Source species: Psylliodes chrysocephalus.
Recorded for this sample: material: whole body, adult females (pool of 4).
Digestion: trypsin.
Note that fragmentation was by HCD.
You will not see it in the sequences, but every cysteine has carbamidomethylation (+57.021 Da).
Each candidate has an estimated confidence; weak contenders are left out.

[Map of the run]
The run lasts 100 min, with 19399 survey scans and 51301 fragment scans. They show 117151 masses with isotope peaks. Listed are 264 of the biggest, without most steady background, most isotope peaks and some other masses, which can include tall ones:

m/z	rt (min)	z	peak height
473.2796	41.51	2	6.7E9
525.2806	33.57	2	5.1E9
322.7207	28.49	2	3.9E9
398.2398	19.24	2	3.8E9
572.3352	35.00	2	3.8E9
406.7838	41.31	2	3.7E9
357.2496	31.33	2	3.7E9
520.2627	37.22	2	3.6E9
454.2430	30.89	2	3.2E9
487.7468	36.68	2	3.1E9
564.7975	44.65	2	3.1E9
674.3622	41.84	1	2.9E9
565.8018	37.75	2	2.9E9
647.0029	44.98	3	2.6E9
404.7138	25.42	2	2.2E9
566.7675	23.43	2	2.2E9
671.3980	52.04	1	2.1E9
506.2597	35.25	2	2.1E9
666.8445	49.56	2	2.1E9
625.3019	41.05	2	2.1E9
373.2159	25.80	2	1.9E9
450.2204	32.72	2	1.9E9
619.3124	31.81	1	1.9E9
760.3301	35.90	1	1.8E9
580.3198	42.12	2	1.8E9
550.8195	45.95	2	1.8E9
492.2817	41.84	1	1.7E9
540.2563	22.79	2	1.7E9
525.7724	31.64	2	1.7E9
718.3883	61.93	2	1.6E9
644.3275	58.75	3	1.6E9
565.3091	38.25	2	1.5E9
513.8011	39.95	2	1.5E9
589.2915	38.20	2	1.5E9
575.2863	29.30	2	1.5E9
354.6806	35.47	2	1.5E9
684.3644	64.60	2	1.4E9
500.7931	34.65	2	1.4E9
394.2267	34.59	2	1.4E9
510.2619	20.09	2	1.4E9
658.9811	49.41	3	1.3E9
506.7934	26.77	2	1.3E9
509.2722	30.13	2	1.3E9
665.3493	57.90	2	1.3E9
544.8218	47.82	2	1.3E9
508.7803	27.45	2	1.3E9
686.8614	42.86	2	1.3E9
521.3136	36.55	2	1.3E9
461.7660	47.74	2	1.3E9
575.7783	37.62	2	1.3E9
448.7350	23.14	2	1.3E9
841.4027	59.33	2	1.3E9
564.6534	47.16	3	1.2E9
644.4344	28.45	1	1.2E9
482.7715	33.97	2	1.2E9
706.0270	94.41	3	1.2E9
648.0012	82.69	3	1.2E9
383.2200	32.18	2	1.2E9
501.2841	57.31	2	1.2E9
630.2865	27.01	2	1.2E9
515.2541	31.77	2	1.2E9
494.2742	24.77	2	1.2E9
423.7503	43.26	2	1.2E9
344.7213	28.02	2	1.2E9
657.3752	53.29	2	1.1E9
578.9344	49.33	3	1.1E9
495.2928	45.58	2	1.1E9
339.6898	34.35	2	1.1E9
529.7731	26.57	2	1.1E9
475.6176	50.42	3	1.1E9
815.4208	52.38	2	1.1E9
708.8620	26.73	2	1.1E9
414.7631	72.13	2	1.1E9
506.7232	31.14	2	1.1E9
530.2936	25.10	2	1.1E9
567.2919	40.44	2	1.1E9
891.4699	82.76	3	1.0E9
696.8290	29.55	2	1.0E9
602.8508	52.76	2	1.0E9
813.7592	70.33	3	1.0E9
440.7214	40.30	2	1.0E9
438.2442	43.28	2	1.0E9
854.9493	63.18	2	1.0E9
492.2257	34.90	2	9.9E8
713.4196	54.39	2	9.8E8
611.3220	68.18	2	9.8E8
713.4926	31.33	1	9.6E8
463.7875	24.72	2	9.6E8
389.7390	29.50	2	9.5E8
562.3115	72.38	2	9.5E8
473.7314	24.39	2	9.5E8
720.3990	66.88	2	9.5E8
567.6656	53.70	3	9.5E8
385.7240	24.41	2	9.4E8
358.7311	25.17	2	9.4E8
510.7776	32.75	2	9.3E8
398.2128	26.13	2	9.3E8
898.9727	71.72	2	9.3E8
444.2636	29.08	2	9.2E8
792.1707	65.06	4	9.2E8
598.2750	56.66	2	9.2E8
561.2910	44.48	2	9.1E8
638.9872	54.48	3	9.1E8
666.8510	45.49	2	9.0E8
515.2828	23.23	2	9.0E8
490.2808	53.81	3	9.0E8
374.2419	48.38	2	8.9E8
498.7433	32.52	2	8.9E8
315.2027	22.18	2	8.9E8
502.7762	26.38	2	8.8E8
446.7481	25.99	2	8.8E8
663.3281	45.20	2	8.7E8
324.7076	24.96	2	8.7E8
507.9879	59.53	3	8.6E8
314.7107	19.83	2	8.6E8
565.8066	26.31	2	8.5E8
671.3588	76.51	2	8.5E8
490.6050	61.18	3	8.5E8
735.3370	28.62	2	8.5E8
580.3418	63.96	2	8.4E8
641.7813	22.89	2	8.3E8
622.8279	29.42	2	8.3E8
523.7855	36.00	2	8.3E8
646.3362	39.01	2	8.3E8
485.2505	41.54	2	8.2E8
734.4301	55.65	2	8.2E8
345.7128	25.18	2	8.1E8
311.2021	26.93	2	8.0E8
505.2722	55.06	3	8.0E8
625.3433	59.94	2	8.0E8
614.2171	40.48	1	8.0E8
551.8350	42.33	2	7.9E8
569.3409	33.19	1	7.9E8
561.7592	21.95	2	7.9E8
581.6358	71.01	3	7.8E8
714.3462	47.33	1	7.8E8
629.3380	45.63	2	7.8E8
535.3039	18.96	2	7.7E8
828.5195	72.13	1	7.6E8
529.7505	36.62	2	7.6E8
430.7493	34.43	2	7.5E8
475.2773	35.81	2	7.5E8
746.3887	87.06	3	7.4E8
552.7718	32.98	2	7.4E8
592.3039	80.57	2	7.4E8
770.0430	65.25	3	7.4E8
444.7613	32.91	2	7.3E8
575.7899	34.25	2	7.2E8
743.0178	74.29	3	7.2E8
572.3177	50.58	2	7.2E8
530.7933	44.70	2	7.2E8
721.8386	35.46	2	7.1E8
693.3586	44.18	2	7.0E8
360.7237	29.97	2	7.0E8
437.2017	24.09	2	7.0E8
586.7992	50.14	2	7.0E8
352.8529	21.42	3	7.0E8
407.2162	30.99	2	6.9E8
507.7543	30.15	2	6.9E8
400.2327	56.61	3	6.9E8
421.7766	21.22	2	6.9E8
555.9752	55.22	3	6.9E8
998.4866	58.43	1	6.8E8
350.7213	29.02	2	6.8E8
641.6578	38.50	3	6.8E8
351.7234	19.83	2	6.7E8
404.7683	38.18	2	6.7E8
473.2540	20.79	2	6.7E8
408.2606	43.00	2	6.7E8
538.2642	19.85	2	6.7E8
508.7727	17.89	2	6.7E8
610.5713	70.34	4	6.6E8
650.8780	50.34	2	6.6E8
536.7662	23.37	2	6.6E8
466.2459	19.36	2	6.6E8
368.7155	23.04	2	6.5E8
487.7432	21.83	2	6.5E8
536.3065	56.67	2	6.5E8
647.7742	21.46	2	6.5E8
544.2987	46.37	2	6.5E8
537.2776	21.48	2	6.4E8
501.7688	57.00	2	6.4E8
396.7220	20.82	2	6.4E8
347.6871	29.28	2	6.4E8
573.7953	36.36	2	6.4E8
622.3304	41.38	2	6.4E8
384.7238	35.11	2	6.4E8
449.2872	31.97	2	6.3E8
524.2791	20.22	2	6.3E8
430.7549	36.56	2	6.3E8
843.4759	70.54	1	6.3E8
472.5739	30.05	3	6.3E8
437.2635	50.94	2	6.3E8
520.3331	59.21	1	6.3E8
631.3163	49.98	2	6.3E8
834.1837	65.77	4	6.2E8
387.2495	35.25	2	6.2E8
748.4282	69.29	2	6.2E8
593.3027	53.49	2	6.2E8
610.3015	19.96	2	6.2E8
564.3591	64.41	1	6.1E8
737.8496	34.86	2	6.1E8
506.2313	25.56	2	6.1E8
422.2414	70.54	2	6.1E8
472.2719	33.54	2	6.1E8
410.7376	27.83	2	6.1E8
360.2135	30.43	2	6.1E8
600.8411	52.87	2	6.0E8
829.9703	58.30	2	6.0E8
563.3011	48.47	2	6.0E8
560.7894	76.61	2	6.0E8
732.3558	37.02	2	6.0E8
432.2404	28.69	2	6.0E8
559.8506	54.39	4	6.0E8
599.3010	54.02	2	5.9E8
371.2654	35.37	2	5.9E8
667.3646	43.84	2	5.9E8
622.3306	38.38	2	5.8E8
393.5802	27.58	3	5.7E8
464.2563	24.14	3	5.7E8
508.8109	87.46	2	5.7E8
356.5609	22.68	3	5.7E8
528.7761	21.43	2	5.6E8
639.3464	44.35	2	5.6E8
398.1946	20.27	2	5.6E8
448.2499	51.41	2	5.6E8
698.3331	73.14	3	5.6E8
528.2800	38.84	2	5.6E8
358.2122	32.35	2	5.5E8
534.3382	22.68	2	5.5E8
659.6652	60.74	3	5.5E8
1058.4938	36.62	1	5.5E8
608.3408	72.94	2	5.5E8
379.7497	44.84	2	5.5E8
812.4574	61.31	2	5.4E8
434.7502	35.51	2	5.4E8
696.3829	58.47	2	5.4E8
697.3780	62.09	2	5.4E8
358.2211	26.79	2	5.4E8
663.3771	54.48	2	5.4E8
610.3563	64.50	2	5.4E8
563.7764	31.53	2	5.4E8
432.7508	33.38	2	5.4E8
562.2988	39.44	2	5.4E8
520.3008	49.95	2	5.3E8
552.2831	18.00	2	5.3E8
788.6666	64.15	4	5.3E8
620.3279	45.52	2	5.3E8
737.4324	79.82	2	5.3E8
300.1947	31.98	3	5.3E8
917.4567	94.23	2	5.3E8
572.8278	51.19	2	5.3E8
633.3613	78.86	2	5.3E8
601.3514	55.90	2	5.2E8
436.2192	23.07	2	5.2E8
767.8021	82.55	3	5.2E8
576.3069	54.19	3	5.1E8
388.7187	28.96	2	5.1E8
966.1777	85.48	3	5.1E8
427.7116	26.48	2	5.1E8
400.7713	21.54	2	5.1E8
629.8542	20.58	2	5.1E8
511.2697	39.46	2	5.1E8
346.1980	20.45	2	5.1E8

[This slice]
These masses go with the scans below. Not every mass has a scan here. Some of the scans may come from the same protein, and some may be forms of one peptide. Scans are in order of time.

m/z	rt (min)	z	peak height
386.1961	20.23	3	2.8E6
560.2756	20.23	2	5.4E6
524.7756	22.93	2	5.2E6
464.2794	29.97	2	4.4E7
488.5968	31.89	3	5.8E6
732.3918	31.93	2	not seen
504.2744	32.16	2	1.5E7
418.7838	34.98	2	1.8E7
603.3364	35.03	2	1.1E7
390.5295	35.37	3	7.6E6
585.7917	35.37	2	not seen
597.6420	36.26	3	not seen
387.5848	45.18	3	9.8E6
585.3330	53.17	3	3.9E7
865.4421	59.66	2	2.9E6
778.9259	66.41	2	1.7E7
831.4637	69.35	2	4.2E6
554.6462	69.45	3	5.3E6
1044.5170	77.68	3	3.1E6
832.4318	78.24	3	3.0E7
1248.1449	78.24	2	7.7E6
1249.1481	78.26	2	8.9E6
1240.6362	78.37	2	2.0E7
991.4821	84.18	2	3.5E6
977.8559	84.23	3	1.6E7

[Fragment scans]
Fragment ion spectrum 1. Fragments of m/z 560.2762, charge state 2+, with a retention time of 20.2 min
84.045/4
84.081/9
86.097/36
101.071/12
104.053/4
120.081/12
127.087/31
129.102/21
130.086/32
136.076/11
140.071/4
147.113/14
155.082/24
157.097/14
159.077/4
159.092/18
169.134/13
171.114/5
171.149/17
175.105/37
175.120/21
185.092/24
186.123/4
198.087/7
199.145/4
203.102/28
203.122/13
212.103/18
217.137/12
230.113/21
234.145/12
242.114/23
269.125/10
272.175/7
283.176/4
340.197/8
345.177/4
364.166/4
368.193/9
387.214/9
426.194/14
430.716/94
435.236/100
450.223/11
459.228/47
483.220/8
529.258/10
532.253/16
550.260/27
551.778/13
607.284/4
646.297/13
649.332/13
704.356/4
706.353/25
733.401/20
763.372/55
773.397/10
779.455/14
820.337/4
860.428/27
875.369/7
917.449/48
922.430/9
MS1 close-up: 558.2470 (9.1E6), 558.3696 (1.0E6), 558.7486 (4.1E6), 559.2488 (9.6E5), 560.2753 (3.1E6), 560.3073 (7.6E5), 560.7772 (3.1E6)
ID: TTGPGGVDPYR
Probability: 99%
Alternatives: none
Source protein: Glucosidase II subunit alpha (PSYICH_LOCUS15423, A0A9P0GMK9)
Matched peaks:
435.236 → y3
430.716 → y8^2
763.372 → y7
917.449 → y9
459.228 → y9^2
127.087 → GP-CO internal
203.102 → b2
550.260 → y4
860.428 → y8
706.353 → y6
155.082 → GP internal
185.092 → b2-H2O
242.114 → b3-H2O
129.102 → GV-CO internal
175.120 → y1
212.103 → GPG internal
532.253 → y4-H2O
157.097 → GV internal
649.332 → y5
136.076 → Y immonium
450.223 → y9-H2O^2
269.125 → GPGG internal
159.077 → TG internal

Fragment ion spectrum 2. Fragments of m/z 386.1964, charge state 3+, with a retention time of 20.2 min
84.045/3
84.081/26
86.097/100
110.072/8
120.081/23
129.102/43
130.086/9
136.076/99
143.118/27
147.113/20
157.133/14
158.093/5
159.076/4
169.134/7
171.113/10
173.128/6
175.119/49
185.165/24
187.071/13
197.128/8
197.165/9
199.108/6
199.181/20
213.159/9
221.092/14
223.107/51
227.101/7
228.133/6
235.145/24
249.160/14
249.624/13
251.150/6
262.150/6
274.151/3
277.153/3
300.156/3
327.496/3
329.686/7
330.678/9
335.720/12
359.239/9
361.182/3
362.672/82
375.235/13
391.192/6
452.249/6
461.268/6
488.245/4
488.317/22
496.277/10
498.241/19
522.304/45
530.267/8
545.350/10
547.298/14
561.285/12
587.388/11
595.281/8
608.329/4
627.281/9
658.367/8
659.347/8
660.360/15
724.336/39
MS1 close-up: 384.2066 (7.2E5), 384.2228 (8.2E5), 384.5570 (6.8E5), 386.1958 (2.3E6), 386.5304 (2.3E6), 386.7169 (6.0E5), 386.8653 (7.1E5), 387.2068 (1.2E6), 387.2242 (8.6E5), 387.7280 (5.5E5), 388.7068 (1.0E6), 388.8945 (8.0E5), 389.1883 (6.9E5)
ID: VYGLPEHADR
Probability: 99%
Alternatives: none
Source protein: Glucosidase II subunit alpha (PSYICH_LOCUS15423, A0A9P0GMK9)
Matched peaks:
86.097 → L/I immonium
136.076 → Y immonium
362.672 → y6^2
175.119 → y1
724.336 → y6
143.118 → GL-CO internal
235.145 → a2
498.241 → y4
221.092 → YG internal
249.624 → y4^2
187.071 → AD internal
171.113 → GL internal
627.281 → y5
110.072 → H immonium
227.101 → PE internal
199.108 → PE-CO internal
158.093 → y1-NH3
159.076 → AD-CO internal
361.182 → y3
84.045 → E-H2O immonium

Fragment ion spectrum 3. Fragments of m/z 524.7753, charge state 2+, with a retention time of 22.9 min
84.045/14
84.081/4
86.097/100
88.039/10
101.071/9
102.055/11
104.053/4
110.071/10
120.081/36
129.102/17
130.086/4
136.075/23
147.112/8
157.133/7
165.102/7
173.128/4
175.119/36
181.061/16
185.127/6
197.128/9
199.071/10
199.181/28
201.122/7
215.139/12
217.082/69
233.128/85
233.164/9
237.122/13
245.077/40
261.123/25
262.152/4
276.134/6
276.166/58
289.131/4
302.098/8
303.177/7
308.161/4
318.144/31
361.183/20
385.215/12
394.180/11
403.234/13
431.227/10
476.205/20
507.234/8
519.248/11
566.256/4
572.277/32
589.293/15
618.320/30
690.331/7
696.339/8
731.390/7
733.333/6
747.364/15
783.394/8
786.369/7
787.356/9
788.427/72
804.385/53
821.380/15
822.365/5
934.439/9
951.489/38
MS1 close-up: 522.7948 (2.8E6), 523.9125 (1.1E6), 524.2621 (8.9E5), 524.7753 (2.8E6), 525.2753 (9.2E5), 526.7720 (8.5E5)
ID: unassigned

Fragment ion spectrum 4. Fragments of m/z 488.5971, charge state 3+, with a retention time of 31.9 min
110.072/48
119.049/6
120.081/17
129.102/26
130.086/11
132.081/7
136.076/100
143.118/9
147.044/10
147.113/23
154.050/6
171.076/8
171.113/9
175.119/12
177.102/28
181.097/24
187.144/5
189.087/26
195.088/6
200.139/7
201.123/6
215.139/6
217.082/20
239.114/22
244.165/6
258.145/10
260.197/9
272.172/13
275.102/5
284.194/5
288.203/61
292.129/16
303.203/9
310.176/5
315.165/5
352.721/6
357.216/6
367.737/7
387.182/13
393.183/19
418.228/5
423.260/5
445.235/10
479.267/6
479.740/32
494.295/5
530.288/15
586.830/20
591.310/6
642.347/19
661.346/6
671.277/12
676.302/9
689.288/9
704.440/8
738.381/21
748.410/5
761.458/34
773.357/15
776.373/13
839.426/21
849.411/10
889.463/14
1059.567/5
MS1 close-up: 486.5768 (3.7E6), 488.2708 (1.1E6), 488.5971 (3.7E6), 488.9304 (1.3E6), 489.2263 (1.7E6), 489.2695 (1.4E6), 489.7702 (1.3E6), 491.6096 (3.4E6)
ID: YQLGIIDKDDGVK
Probability: 99%
Alternatives: none
Source protein: Proteasome subunit beta (PSYICH_LOCUS11478, A0A9P0GIV4)
Matched peaks:
136.076 → Y immonium
129.102 → y1-H2O
147.113 → y1
586.830 → y11^2
642.347 → y12-NH3^2
292.129 → b2
530.288 → y10^2
889.463 → y8
776.373 → y7
130.086 → y1-NH3
445.235 → y8^2
303.203 → y3
661.346 → y6
357.216 → IDK internal
1059.567 → y10
275.102 → b2-NH3
418.228 → y4
284.194 → LGI internal

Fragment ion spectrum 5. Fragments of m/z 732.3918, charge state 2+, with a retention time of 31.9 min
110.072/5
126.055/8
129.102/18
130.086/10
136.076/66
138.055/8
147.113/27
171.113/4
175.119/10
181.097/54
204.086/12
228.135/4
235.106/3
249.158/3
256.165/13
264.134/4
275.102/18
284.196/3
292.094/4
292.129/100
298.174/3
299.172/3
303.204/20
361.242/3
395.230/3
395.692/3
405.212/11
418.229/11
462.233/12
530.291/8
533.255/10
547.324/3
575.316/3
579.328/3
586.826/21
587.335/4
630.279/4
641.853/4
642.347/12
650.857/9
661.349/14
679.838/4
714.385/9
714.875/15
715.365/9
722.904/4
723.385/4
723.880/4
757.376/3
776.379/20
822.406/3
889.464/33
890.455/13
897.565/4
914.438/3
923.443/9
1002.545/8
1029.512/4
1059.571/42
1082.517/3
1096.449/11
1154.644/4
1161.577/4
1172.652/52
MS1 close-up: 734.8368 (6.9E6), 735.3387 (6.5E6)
Same neutral mass as scan 4, at another charge and at about the same time. The peaks in common include that scan's y3, y4, y6, y7, y8, y10, y10^2 and y11^2.
ID: YQLGIIDKDDGVK
Probability: 99%
Alternatives: none
Source protein: Proteasome subunit beta (PSYICH_LOCUS11478, A0A9P0GIV4)
Matched peaks:
292.129 → b2
136.076 → Y immonium
1172.652 → y11
1059.571 → y10
889.464 → y8
147.113 → y1
586.826 → y11^2
776.379 → y7
303.204 → y3
275.102 → b2-NH3
129.102 → y1-H2O
661.349 → y6
462.233 → b4
642.347 → y12-NH3^2
405.212 → b3
418.229 → y4
533.255 → y5
130.086 → y1-NH3
650.857 → y12^2
530.291 → y10^2
1002.545 → y9
641.853 → y12-H2O^2
264.134 → a2
171.113 → LG internal
1161.577 → b10
1029.512 → b9-NH3
723.880 → p-NH3^2
1154.644 → y11-H2O
723.385 → p-H2O^2
284.196 → LGI internal
299.172 → QLG internal
547.324 → a5
575.316 → b5

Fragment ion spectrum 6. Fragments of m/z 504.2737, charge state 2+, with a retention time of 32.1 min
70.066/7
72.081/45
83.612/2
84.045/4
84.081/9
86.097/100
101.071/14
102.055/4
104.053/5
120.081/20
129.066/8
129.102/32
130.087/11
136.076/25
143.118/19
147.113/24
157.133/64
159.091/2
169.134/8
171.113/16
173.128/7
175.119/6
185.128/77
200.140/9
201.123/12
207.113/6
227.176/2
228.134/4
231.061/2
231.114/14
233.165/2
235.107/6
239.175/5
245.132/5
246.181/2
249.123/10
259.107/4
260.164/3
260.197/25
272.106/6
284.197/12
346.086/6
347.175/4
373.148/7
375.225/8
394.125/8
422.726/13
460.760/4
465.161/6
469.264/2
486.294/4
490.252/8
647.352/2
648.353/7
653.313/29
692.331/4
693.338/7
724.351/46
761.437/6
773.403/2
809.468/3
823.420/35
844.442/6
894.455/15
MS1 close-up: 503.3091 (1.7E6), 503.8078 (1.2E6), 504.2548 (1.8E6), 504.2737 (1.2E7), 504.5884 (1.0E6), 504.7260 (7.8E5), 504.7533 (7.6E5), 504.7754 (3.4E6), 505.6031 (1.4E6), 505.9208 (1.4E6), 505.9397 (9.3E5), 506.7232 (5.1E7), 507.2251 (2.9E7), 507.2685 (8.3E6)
ID: LAVAYDDLK
Probability: 99%
Alternatives: none
Source protein: Tubulin-specific chaperone A (PSYICH_LOCUS13403, A0A9P0D6Q8)
Matched peaks:
86.097 → L/I immonium
185.128 → b2
157.133 → a2
724.351 → y6
72.081 → V immonium
823.420 → y7
129.102 → y1-H2O
653.313 → y5
136.076 → Y immonium
260.197 → y2
147.113 → y1
143.118 → AV-CO internal
171.113 → AV internal
894.455 → y8
284.197 → b3
130.087 → y1-NH3
84.081 → K-NH3 immonium
375.225 → y3
490.252 → y4
394.125 → YDD internal
465.161 → AYDD internal
207.113 → AY-CO internal
235.107 → AY internal
231.061 → DD internal

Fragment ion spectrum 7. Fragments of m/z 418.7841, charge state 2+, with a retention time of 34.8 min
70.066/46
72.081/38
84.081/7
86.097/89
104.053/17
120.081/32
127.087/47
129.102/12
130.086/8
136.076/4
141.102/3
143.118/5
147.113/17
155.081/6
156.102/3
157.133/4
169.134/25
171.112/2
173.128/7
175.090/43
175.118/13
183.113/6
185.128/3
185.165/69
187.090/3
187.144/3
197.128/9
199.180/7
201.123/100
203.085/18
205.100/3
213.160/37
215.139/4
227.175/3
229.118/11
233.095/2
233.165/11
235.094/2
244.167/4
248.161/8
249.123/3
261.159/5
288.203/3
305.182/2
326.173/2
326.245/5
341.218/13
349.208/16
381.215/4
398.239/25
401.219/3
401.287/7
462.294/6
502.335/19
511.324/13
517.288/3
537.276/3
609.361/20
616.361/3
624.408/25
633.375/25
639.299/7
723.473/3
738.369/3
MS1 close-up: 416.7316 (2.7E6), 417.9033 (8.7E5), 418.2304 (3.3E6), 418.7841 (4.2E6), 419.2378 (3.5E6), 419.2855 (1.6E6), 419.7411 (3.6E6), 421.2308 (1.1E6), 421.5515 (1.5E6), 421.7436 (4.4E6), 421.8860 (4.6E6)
ID: LVILGPPK
Probability: 99%
Alternatives: none
Source protein: Glucosidase II subunit alpha (PSYICH_LOCUS15423, A0A9P0GMK9)
Matched peaks:
86.097 → L/I immonium
185.165 → a2
127.087 → GP-CO internal
70.066 → P immonium
72.081 → V immonium
213.160 → b2
624.408 → y6
398.239 → y4
147.113 → y1
341.218 → y3
511.324 → y5
129.102 → y1-H2O
130.086 → y1-NH3
84.081 → K-NH3 immonium
199.180 → IL-CO internal
155.081 → GP internal
143.118 → LG-CO internal
326.245 → b3
244.167 → y2
381.215 → y4-NH3
227.175 → IL internal
723.473 → y7
171.112 → LG internal

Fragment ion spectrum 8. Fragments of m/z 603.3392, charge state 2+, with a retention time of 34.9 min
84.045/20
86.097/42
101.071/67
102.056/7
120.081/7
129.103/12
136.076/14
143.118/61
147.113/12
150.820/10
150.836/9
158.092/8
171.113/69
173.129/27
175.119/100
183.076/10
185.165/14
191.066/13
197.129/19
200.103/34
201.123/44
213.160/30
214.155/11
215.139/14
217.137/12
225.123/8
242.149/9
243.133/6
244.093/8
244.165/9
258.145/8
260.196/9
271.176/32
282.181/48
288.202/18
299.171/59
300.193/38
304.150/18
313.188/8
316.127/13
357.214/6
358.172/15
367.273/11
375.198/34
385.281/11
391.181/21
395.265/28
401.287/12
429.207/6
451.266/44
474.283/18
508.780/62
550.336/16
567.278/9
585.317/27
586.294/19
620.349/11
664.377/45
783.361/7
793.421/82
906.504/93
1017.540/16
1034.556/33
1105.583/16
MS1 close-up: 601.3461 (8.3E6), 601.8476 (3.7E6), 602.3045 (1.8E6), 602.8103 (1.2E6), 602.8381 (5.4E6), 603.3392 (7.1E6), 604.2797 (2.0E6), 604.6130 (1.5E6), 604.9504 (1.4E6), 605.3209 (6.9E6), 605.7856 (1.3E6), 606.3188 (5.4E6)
ID: none found

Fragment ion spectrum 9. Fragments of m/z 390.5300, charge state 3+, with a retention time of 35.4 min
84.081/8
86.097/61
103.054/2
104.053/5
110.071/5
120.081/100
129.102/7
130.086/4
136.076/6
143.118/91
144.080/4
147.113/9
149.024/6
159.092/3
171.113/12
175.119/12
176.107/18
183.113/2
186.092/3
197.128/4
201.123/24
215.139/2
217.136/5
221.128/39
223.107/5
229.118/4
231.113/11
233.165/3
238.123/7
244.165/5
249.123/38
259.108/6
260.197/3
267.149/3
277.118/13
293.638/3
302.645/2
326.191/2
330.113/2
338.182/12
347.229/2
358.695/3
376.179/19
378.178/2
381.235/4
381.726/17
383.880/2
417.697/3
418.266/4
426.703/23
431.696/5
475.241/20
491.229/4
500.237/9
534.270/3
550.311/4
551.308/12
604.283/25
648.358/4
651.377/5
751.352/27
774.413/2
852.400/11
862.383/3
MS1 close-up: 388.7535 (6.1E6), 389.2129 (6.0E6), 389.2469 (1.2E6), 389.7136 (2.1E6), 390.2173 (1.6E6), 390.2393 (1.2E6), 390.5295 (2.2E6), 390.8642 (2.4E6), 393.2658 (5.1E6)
ID: GLFTFEHYR
Probability: 99%
Alternatives: none
Source protein: Glucosidase II subunit alpha (PSYICH_LOCUS15423, A0A9P0GMK9)
Matched peaks:
120.081 → F immonium
143.118 → a2
86.097 → L/I immonium
221.128 → FT-CO internal
249.123 → FT internal
751.352 → y5
604.283 → y4
426.703 → y6^2
475.241 → y3
376.179 → y5^2
277.118 → FE internal
175.119 → y1
171.113 → b2
338.182 → y2
231.113 → FT-H2O internal
852.400 → y6
500.237 → y7^2
238.123 → y3^2
259.108 → FE-H2O internal
136.076 → Y immonium
110.071 → H immonium
491.229 → y7-H2O^2
417.697 → y6-H2O^2
293.638 → y4-H2O^2
302.645 → y4^2

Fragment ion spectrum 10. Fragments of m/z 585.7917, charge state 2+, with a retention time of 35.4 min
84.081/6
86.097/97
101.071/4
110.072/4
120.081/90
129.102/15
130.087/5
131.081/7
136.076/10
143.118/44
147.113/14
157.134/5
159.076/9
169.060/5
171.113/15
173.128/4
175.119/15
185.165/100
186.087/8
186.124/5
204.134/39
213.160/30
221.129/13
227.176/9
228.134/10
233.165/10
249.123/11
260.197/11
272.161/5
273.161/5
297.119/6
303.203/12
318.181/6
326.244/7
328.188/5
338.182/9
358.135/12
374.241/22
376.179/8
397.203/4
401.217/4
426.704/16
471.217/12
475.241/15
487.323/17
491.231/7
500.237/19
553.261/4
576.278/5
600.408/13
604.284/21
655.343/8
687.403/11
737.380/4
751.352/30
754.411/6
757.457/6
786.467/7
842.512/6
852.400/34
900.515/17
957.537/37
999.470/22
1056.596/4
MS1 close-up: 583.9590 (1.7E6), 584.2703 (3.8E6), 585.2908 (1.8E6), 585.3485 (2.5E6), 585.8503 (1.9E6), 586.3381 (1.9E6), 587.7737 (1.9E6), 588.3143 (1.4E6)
ID: GLFTFEHYR with an M+1 precursor
Probability: 99%
Alternatives: none
Source protein: Glucosidase II subunit alpha (PSYICH_LOCUS15423, A0A9P0GMK9)
Matched peaks:
86.097 → L/I immonium
120.081 → F immonium
143.118 → a2
852.400 → y6
751.352 → y5
999.470 → y7
604.284 → y4
500.237 → y7^2
426.704 → y6^2
171.113 → b2
475.241 → y3
175.119 → y1
221.129 → FT-CO internal
249.123 → FT internal
136.076 → Y immonium
338.182 → y2
376.179 → y5^2
491.231 → y7-H2O^2
318.181 → b3
401.217 → b4-H2O
110.072 → H immonium

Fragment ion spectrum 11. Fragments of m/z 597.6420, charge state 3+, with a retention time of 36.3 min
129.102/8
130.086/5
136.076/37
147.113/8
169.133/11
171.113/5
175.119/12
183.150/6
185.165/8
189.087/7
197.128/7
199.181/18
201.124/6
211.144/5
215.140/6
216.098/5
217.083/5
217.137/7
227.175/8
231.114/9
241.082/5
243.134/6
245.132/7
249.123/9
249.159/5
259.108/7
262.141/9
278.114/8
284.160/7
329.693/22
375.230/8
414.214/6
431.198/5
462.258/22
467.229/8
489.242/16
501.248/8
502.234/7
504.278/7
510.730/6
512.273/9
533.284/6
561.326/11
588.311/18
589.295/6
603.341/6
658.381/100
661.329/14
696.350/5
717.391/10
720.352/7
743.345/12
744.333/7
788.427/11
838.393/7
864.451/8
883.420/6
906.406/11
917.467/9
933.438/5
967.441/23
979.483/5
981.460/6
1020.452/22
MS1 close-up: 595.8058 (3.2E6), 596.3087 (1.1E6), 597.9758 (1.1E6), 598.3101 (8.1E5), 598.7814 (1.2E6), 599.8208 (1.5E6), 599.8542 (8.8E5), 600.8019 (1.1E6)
ID: LYHGTGNYNIPVSLDK
Probability: 99%
Alternatives: none
Source protein: Glucosidase II subunit alpha (PSYICH_LOCUS15423, A0A9P0GMK9)
Matched peaks:
658.381 → y6
136.076 → Y immonium
462.258 → y4
1020.452 → b9
329.693 → y6^2
743.345 → b7
169.133 → PV-CO internal
561.326 → y5
906.406 → b8
262.141 → y2
512.273 → PVSLD internal
129.102 → y1-H2O
147.113 → y1
375.230 → y3
278.114 → NY internal
284.160 → PVS internal
197.128 → PV internal
414.214 → b3
183.150 → IP-CO internal
201.124 → SL internal
510.730 → b9^2
130.086 → y1-NH3
211.144 → IP internal
249.159 → a2
216.098 → GTG internal

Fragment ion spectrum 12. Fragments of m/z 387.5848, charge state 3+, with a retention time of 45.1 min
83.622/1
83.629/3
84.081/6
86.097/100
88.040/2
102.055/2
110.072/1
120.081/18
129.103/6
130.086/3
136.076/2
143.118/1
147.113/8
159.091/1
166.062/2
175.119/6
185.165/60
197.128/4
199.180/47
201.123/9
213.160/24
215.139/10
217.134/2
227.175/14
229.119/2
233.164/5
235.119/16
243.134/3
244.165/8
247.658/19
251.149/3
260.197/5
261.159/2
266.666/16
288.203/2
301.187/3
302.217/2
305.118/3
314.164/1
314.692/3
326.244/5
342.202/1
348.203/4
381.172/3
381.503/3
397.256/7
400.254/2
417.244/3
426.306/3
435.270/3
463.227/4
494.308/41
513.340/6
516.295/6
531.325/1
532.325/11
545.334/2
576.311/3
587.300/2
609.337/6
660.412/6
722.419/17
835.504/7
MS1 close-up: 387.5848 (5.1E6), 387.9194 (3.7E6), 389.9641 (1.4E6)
ID: LVIIIDPHIK
Probability: 99%
Alternatives: none
Source protein: Glucosidase II subunit alpha (PSYICH_LOCUS15423, A0A9P0GMK9)
Matched peaks:
86.097 → L/I immonium
185.165 → a2
199.180 → II-CO internal
494.308 → y4
213.160 → b2
247.658 → y4^2
722.419 → y6
235.119 → PH internal
227.175 → II internal
201.123 → ID-CO internal
147.113 → y1
397.256 → y3
835.504 → y7
84.081 → K-NH3 immonium
129.103 → y1-H2O
609.337 → y5
260.197 → y2
326.244 → b3
348.203 → PHI internal
463.227 → IDPH internal
251.149 → HI internal
130.086 → y1-NH3
229.119 → ID internal
88.040 → D immonium
342.202 → IID internal
110.072 → H immonium

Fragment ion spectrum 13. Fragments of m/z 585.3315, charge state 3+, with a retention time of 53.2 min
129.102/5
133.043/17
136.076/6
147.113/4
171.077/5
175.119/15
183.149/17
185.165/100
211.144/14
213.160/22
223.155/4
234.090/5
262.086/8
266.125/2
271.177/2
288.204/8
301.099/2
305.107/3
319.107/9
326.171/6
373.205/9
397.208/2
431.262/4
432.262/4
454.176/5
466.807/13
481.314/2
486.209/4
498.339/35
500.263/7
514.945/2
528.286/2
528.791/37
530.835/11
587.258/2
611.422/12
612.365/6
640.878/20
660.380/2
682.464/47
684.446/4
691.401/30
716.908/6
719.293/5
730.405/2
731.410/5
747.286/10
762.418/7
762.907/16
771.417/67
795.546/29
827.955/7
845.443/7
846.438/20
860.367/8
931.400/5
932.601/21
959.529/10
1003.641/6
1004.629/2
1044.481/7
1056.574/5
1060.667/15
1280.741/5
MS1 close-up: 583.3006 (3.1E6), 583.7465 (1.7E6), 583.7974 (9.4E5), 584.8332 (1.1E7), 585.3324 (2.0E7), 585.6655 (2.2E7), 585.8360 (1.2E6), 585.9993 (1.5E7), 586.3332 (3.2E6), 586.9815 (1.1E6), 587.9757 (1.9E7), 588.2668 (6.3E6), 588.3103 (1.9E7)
ID: VICTGYGAHIALPILR
Probability: 99%
Alternatives: none
Source protein: Proteasome subunit beta (PSYICH_LOCUS11478, A0A9P0GIV4)
Matched peaks:
185.165 → a2
771.417 → y14^2
682.464 → y6
498.339 → y4
691.401 → y13^2
795.546 → y7
213.160 → b2
932.601 → y8
640.878 → y12^2
183.149 → LP-CO internal
133.043 → C(cam) immonium
762.907 → y14-NH3^2
1060.667 → y10
175.119 → y1
211.144 → LP internal
466.807 → y8^2
611.422 → y5
530.835 → y10^2
319.107 → CTG internal
288.204 → y2
262.086 → CT internal
762.418 → y14-H2O^2
827.955 → y15^2
612.365 → y11^2
136.076 → Y immonium
1003.641 → y9
234.090 → CT-CO internal
1280.741 → y12
266.125 → GAH internal
301.099 → CTG-H2O internal
481.314 → y4-NH3
271.177 → y2-NH3

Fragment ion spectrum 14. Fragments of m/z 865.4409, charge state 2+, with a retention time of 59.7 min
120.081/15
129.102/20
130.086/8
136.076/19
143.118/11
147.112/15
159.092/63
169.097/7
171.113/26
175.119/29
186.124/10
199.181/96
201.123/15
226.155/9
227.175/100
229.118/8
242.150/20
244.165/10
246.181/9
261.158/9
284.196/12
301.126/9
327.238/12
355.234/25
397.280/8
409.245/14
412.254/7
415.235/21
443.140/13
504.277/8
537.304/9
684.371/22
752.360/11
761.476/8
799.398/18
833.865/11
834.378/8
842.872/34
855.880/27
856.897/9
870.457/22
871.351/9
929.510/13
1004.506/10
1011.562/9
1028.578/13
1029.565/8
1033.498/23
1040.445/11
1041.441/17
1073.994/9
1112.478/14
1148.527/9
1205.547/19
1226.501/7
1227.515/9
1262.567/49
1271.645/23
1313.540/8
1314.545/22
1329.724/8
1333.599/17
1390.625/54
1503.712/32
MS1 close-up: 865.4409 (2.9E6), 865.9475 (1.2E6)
ID: IILGAGGDYADFQYVK
Probability: 99%
Alternatives: none
Source protein: Proteasome subunit beta (PSYICH_LOCUS11478, A0A9P0GIV4)
Matched peaks:
227.175 → b2
199.181 → a2
1390.625 → y13
1262.567 → y11
1503.712 → y14
171.113 → LG internal
355.234 → ILGA internal
1033.498 → y8
684.371 → y5
242.150 → LGA internal
129.102 → y1-H2O
136.076 → Y immonium
1205.547 → y10
799.398 → y6
1333.599 → y12
120.081 → F immonium
147.112 → y1
409.245 → y3
284.196 → ILG internal
752.360 → y14^2
143.118 → LG-CO internal
246.181 → y2
537.304 → y4
1148.527 → y9
130.086 → y1-NH3
397.280 → b4

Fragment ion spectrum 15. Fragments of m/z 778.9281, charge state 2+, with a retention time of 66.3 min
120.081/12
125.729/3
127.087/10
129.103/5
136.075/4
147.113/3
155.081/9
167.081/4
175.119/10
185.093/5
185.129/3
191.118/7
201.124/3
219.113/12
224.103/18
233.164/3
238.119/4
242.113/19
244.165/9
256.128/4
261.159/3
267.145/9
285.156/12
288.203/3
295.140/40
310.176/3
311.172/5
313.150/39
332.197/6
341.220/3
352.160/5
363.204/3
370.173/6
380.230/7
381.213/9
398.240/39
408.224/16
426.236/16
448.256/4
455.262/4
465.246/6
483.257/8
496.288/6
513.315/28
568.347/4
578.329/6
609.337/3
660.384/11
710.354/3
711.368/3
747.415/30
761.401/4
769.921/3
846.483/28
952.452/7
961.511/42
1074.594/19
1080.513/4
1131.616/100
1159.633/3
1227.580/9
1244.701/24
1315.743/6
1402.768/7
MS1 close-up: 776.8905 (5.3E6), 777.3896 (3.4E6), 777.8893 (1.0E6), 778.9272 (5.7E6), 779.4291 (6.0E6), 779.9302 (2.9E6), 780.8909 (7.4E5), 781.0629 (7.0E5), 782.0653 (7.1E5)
ID: GPSAIGLDVSFPGALR
Probability: 99%
Alternatives: none
Source protein: Glucosidase II subunit alpha (PSYICH_LOCUS15423, A0A9P0GMK9)
Matched peaks:
1131.616 → y11
961.511 → y9
295.140 → b4-H2O
313.150 → b4
398.240 → a5
747.415 → y7
846.483 → y8
513.315 → y5
1244.701 → y12
1074.594 → y10
242.113 → b3
224.103 → b3-H2O
408.224 → b5-H2O
426.236 → b5
285.156 → a4
120.081 → F immonium
660.384 → y6
175.119 → y1
127.087 → a2
155.081 → b2
483.257 → b6
1402.768 → y14
465.246 → b6-H2O
496.288 → y5-NH3
578.329 → b7-H2O
1315.743 → y13
185.093 → PS internal
256.128 → PSA internal
238.119 → PSA-H2O internal
167.081 → PS-H2O internal
455.262 → a6
769.921 → p-H2O^2
288.203 → y2
711.368 → b8
185.129 → AI internal
Probably co-isolated: AFIFQNQFDGFPK (2+, m/z 779.89): y1 147.113, b2 219.113, y2 244.165, b3 332.197, y4 448.256, y6 710.354, y8 952.452, y9 1080.513, y10 1227.580

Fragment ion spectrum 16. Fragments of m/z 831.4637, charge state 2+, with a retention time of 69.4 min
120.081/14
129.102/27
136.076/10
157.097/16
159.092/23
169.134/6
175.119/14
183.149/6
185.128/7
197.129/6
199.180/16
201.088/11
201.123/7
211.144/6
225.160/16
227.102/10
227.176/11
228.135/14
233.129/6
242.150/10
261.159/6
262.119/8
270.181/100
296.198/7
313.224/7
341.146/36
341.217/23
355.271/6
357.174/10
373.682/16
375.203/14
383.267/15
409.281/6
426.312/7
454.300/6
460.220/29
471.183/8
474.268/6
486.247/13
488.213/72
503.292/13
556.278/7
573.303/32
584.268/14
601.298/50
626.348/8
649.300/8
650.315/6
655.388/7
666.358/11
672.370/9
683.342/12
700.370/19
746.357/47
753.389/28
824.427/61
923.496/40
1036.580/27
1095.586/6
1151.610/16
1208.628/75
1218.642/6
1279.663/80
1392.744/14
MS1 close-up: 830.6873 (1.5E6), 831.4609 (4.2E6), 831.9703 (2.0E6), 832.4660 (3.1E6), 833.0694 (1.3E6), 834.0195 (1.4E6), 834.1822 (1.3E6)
ID: GVLIAGDLVASYGSLAR
Probability: 99%
Alternatives: none
Source protein: Proteasome subunit beta (PSYICH_LOCUS11478, A0A9P0GIV4)
Matched peaks:
270.181 → b3
1279.663 → y13
1208.628 → y12
824.427 → y8
923.496 → y9
753.389 → y7
129.102 → a2
1036.580 → y10
157.097 → b2
1151.610 → y11
199.180 → LI-CO internal
383.267 → b4
1392.744 → y14
175.119 → y1
503.292 → y5
666.358 → y6
227.176 → LI internal
357.174 → IAGD internal
136.076 → Y immonium
242.150 → IAG internal
626.348 → b7
185.128 → IA internal
201.123 → SL internal
454.300 → b5
355.271 → a4

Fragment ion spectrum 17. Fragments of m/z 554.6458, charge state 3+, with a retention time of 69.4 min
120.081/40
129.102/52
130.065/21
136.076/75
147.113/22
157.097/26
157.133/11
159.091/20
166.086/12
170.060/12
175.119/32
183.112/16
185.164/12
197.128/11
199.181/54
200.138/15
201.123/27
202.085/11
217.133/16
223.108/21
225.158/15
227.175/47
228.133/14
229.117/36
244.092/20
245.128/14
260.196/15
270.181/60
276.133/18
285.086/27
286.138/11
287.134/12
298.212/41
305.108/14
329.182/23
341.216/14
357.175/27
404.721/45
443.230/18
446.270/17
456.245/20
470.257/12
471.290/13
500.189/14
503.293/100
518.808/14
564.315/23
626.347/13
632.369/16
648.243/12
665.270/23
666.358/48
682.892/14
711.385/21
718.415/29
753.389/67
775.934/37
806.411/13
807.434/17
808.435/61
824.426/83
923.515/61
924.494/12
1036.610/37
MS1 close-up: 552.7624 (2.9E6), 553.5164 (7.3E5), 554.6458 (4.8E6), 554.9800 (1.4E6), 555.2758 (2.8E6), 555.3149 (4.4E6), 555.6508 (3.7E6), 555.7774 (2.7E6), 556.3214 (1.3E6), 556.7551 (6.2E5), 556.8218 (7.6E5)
The same neutral mass as scan 16, at another charge and at about the same time. Shared peaks include scan 16's b2, b3, b7, y1, y5, y6, y7 and y8.
ID: GVLIAGDLVASYGSLAR
Probability: 99%
Alternatives: none
Source protein: Proteasome subunit beta (PSYICH_LOCUS11478, A0A9P0GIV4)
Matched peaks:
503.293 → y5
824.426 → y8
136.076 → Y immonium
753.389 → y7
270.181 → b3
129.102 → a2
666.358 → y6
298.212 → LIA internal
175.119 → y1
357.175 → IAGD internal
157.097 → b2
329.182 → GSLA internal
244.092 → AGD internal
446.270 → y4
626.347 → b7
806.411 → y8-H2O
286.138 → GDL internal

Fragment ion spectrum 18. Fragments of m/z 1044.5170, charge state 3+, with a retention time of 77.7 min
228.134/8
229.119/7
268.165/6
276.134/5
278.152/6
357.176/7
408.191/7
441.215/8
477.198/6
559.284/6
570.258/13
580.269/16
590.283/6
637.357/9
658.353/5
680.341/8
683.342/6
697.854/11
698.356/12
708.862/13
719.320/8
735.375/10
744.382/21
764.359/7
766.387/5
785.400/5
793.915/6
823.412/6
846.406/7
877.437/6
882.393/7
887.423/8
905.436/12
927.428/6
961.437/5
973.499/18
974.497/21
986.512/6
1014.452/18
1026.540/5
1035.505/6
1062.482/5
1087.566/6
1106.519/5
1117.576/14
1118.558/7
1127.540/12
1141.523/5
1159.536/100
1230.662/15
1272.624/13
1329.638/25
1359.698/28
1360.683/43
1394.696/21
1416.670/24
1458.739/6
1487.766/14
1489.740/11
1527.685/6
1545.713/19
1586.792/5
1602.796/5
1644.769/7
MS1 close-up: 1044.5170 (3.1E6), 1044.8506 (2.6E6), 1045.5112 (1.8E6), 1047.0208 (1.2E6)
ID: KPTPAYLNTMIEGAVESGLPTDYIEYMK
Probability: 99%
Alternatives: none
Source protein: gamma-glutamylcyclotransferase (PSYICH_LOCUS12149, A0A9P0D6K8)
Matched peaks:
1159.536 → y9
1359.698 → b12
1329.638 → y11
1416.670 → y12
744.382 → b14^2
1545.713 → y13
580.269 → y9^2
1230.662 → b11
1117.576 → b10
1487.766 → b14
708.862 → b13^2
570.258 → y4
1272.624 → y10
735.375 → b14-H2O^2
719.320 → PTDYIE internal
441.215 → y3
228.134 → LN internal
764.359 → y13-H2O^2
846.406 → y6
357.176 → EGAV internal
1644.769 → y14
229.119 → VE internal
683.342 → y5
793.915 → b15^2
1527.685 → y13-H2O
278.152 → y2
559.284 → b10^2
477.198 → PTDY internal
590.283 → PTDYI internal
268.165 → GLP internal
785.400 → b15-NH3^2
1062.482 → y8
1026.540 → b20-H2O^2
658.353 → b6
961.437 → y7
1141.523 → y9-H2O

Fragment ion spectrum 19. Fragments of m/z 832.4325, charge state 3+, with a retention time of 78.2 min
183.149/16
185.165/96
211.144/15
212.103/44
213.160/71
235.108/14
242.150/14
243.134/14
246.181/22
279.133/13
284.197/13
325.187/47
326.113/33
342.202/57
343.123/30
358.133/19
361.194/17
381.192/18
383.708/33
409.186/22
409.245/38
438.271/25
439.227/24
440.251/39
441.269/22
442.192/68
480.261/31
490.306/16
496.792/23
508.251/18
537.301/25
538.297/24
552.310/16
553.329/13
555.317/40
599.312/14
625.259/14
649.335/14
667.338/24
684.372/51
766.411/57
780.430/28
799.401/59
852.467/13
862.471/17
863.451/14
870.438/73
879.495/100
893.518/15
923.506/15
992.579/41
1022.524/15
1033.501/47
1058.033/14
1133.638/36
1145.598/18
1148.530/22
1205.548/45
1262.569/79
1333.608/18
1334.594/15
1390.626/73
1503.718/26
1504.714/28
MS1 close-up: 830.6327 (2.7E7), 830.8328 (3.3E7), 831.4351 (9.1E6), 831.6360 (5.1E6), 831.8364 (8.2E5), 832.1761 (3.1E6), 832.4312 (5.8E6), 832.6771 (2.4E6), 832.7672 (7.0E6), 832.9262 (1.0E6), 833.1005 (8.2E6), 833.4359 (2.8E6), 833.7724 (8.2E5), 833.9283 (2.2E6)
Against scan 14, this peptide measures about 765.41 Da heavier. Shared peaks include scan 14's y6, y8, y9, y10, y11, y12, y13 and y14. Shifted by that mass: that scan's b2 to 992.579 (b9 here).
ID: VIEVNPNIILGAGGDYADFQYVK
Probability: 99%
Alternatives: none
Source protein: Proteasome subunit beta (PSYICH_LOCUS11478, A0A9P0GIV4)
Matched peaks:
879.495 → b8
185.165 → a2
1262.569 → y11
1390.626 → y13
870.438 → y7
213.160 → b2
799.401 → y6
342.202 → b3
766.411 → b7
684.372 → y5
1033.501 → y8
325.187 → PNI internal
1205.548 → y10
212.103 → NP internal
992.579 → b9
555.317 → b5
409.245 → y3
1504.714 → y14 isotope
1503.718 → y14
537.301 → y4
438.271 → PNII internal
439.227 → NPNI internal
441.269 → b4
246.181 → y2
1148.530 → y9
1333.608 → y12
508.251 → y8-H2O^2
862.471 → b8-NH3
243.134 → IE internal
235.108 → YA internal
242.150 → LGA internal
284.197 → ILG internal

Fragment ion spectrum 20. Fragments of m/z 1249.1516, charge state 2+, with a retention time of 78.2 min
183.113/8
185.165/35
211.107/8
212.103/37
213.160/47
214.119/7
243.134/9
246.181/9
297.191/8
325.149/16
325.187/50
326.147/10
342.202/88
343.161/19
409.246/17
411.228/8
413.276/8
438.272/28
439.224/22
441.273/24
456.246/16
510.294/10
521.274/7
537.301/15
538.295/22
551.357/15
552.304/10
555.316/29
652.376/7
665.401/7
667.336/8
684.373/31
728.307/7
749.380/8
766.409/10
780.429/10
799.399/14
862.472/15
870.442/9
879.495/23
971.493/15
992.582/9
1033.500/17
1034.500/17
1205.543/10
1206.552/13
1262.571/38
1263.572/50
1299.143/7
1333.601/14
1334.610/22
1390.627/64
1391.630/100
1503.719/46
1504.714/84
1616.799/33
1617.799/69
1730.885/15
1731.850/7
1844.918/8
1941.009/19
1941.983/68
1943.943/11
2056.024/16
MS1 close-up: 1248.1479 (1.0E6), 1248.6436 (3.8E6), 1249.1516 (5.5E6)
ID: VIEVNPNIILGAGGDYADFQYVK with an M+2 precursor
Probability: 99%
Alternatives: none
Source protein: Proteasome subunit beta (PSYICH_LOCUS11478, A0A9P0GIV4)
Matched peaks:
1391.630 → y13 isotope
342.202 → b3
1504.714 → y14 isotope
1617.799 → y15 isotope
1941.983 → b19-NH3
1390.627 → y13
1263.572 → y11 isotope
325.187 → PNI internal
213.160 → b2
1503.719 → y14
1262.571 → y11
212.103 → NP internal
185.165 → a2
1616.799 → y15
684.373 → y5
555.316 → b5
438.272 → PNII internal
441.273 → b4
879.495 → b8
538.295 → b5-NH3
1334.610 → y12 isotope
343.161 → EVN internal
1034.500 → y8 isotope
1033.500 → y8
409.246 → y3
325.149 → EVN-H2O internal
456.246 → IEVN internal
551.357 → PNIIL internal
862.472 → b8-NH3
537.301 → y4
799.399 → y6
1333.601 → y12
1206.552 → y10 isotope
326.147 → NPN internal
766.409 → b7
1205.543 → y10
870.442 → y7
992.582 → b9
243.134 → IE internal
246.181 → y2
749.380 → b7-NH3
413.276 → a4
652.376 → b6
214.119 → VN internal

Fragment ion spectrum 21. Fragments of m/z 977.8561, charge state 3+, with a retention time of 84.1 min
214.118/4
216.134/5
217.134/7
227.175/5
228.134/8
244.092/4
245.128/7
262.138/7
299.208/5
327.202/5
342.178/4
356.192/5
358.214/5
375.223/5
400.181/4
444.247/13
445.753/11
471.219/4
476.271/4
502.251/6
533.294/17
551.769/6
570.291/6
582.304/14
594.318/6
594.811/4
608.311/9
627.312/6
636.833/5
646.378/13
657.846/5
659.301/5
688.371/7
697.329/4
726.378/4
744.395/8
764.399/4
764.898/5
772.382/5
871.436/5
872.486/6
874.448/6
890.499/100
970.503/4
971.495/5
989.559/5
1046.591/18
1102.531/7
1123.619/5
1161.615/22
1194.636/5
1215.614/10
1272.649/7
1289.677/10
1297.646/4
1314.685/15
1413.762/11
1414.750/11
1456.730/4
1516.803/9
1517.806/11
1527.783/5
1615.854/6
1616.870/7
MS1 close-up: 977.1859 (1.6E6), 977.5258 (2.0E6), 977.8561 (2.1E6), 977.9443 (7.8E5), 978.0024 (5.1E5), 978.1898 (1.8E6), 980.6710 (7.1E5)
ID: SKLDPFWNNLVVGGLQDGVPFLGTIDK with an M+2 precursor
Probability: 99%
Alternatives: none
Source protein: Proteasome subunit beta (PSYICH_LOCUS11478, A0A9P0GIV4)
Matched peaks:
890.499 → y8
1161.615 → y11
1046.591 → y10
533.294 → y5
1314.685 → b11
444.247 → b4
646.378 → y6
1517.806 → y15 isotope
445.753 → y8^2
1413.762 → b12
1215.614 → b10
1289.677 → y12
1516.803 → y15
608.311 → b10^2
228.134 → NL internal
1272.649 → y12-NH3
1102.531 → b9
245.128 → PF internal
1616.870 → y16 isotope
217.134 → PF-CO internal
262.138 → y2
688.371 → b6
1615.854 → y16
551.769 → b9^2
874.448 → b7
872.486 → y8-H2O
764.898 → b14^2 isotope
1527.783 → b14
657.846 → b11^2
358.214 → PFL internal
772.382 → PFWNNL internal
375.223 → y3
989.559 → y9
356.192 → GGLQ internal
327.202 → NLV internal
636.833 → y12-NH3^2
216.134 → b2
244.092 → QD internal
1297.646 → b11-NH3
214.118 → VGG internal
342.178 → NNL internal
476.271 → y4
400.181 → QDGV internal
764.399 → b14^2

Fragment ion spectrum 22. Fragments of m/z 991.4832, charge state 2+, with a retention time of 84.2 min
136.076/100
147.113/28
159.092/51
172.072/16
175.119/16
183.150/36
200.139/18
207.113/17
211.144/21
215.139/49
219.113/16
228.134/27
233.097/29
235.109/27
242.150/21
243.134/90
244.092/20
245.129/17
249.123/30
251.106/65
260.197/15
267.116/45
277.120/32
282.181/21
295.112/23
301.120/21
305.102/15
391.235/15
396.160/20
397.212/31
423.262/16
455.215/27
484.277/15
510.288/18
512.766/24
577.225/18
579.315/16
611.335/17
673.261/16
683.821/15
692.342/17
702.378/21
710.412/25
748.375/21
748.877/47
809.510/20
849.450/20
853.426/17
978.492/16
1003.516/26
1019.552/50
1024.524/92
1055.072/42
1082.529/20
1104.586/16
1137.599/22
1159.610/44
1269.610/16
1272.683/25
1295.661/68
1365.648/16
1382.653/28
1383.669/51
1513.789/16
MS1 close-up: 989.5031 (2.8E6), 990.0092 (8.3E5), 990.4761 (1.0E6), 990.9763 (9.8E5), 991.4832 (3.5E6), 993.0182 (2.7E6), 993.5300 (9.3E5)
ID: IEGPLTVEENWNIAYMT with an M+2 precursor
Probability: 99%
Alternatives: none
Source protein: Proteasome subunit beta (PSYICH_LOCUS11478, A0A9P0GIV4)
Matched peaks:
136.076 → Y immonium
243.134 → b2
251.106 → y2
159.092 → W immonium
215.139 → a2
397.212 → b4
233.097 → y2-H2O
1382.653 → b12
710.412 → b7
1082.529 → b10
396.160 → y3-H2O
510.288 → b5
611.335 → b6
1365.648 → b12-NH3

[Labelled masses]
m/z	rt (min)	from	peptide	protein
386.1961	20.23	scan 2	VYGLPEHADR	Glucosidase II subunit alpha (A0A9P0GMK9)
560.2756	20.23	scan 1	TTGPGGVDPYR	Glucosidase II subunit alpha (A0A9P0GMK9)
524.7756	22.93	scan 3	unlabelled	-
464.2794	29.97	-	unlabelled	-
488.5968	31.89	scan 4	YQLGIIDKDDGVK	Proteasome subunit beta (A0A9P0GIV4)
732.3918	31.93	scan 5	YQLGIIDKDDGVK	Proteasome subunit beta (A0A9P0GIV4)
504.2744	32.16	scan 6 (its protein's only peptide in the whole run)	LAVAYDDLK	Tubulin-specific chaperone A (A0A9P0D6Q8) (rests on one peptide)
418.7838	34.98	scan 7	LVILGPPK	Glucosidase II subunit alpha (A0A9P0GMK9)
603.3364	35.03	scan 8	unlabelled	-
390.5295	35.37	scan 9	GLFTFEHYR	Glucosidase II subunit alpha (A0A9P0GMK9)
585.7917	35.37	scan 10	GLFTFEHYR with an M+1 precursor	Glucosidase II subunit alpha (A0A9P0GMK9)
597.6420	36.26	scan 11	LYHGTGNYNIPVSLDK	Glucosidase II subunit alpha (A0A9P0GMK9)
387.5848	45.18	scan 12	LVIIIDPHIK	Glucosidase II subunit alpha (A0A9P0GMK9)
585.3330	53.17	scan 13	VICTGYGAHIALPILR	Proteasome subunit beta (A0A9P0GIV4)
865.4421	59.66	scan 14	IILGAGGDYADFQYVK	Proteasome subunit beta (A0A9P0GIV4)
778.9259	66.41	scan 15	GPSAIGLDVSFPGALR	Glucosidase II subunit alpha (A0A9P0GMK9)
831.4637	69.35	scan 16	GVLIAGDLVASYGSLAR	Proteasome subunit beta (A0A9P0GIV4)
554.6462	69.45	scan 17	GVLIAGDLVASYGSLAR	Proteasome subunit beta (A0A9P0GIV4)
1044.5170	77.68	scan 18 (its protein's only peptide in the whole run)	KPTPAYLNTMIEGAVESGLPTDYIEYMK	gamma-glutamylcyclotransferase (A0A9P0D6K8) (rests on one peptide)
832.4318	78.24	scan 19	VIEVNPNIILGAGGDYADFQYVK	Proteasome subunit beta (A0A9P0GIV4)
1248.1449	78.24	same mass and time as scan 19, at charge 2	VIEVNPNIILGAGGDYADFQYVK	Proteasome subunit beta (A0A9P0GIV4)
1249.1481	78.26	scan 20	VIEVNPNIILGAGGDYADFQYVK with an M+2 precursor	Proteasome subunit beta (A0A9P0GIV4)
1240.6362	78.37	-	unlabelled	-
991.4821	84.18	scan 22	IEGPLTVEENWNIAYMT with an M+2 precursor	Proteasome subunit beta (A0A9P0GIV4)
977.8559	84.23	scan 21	SKLDPFWNNLVVGGLQDGVPFLGTIDK with an M+2 precursor	Proteasome subunit beta (A0A9P0GIV4)

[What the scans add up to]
- Scans 1, 2, 7, 9, 10, 11, 12 and 15: 7 peptides of Glucosidase II subunit alpha (PSYICH_LOCUS15423, A0A9P0GMK9). These scans cover residues 430-438, 474-499, 504-514, 698-707, 1019-1034 and 1125-1132 of its 1179 residues.
- Scans 4, 5, 13, 14, 16, 17, 19, 20, 21 and 22: 7 peptides of Proteasome subunit beta (PSYICH_LOCUS11478, A0A9P0GIV4). These scans cover residues 57-73, 80-102, 139-165, 174-189 and 225-254 of its 254 residues.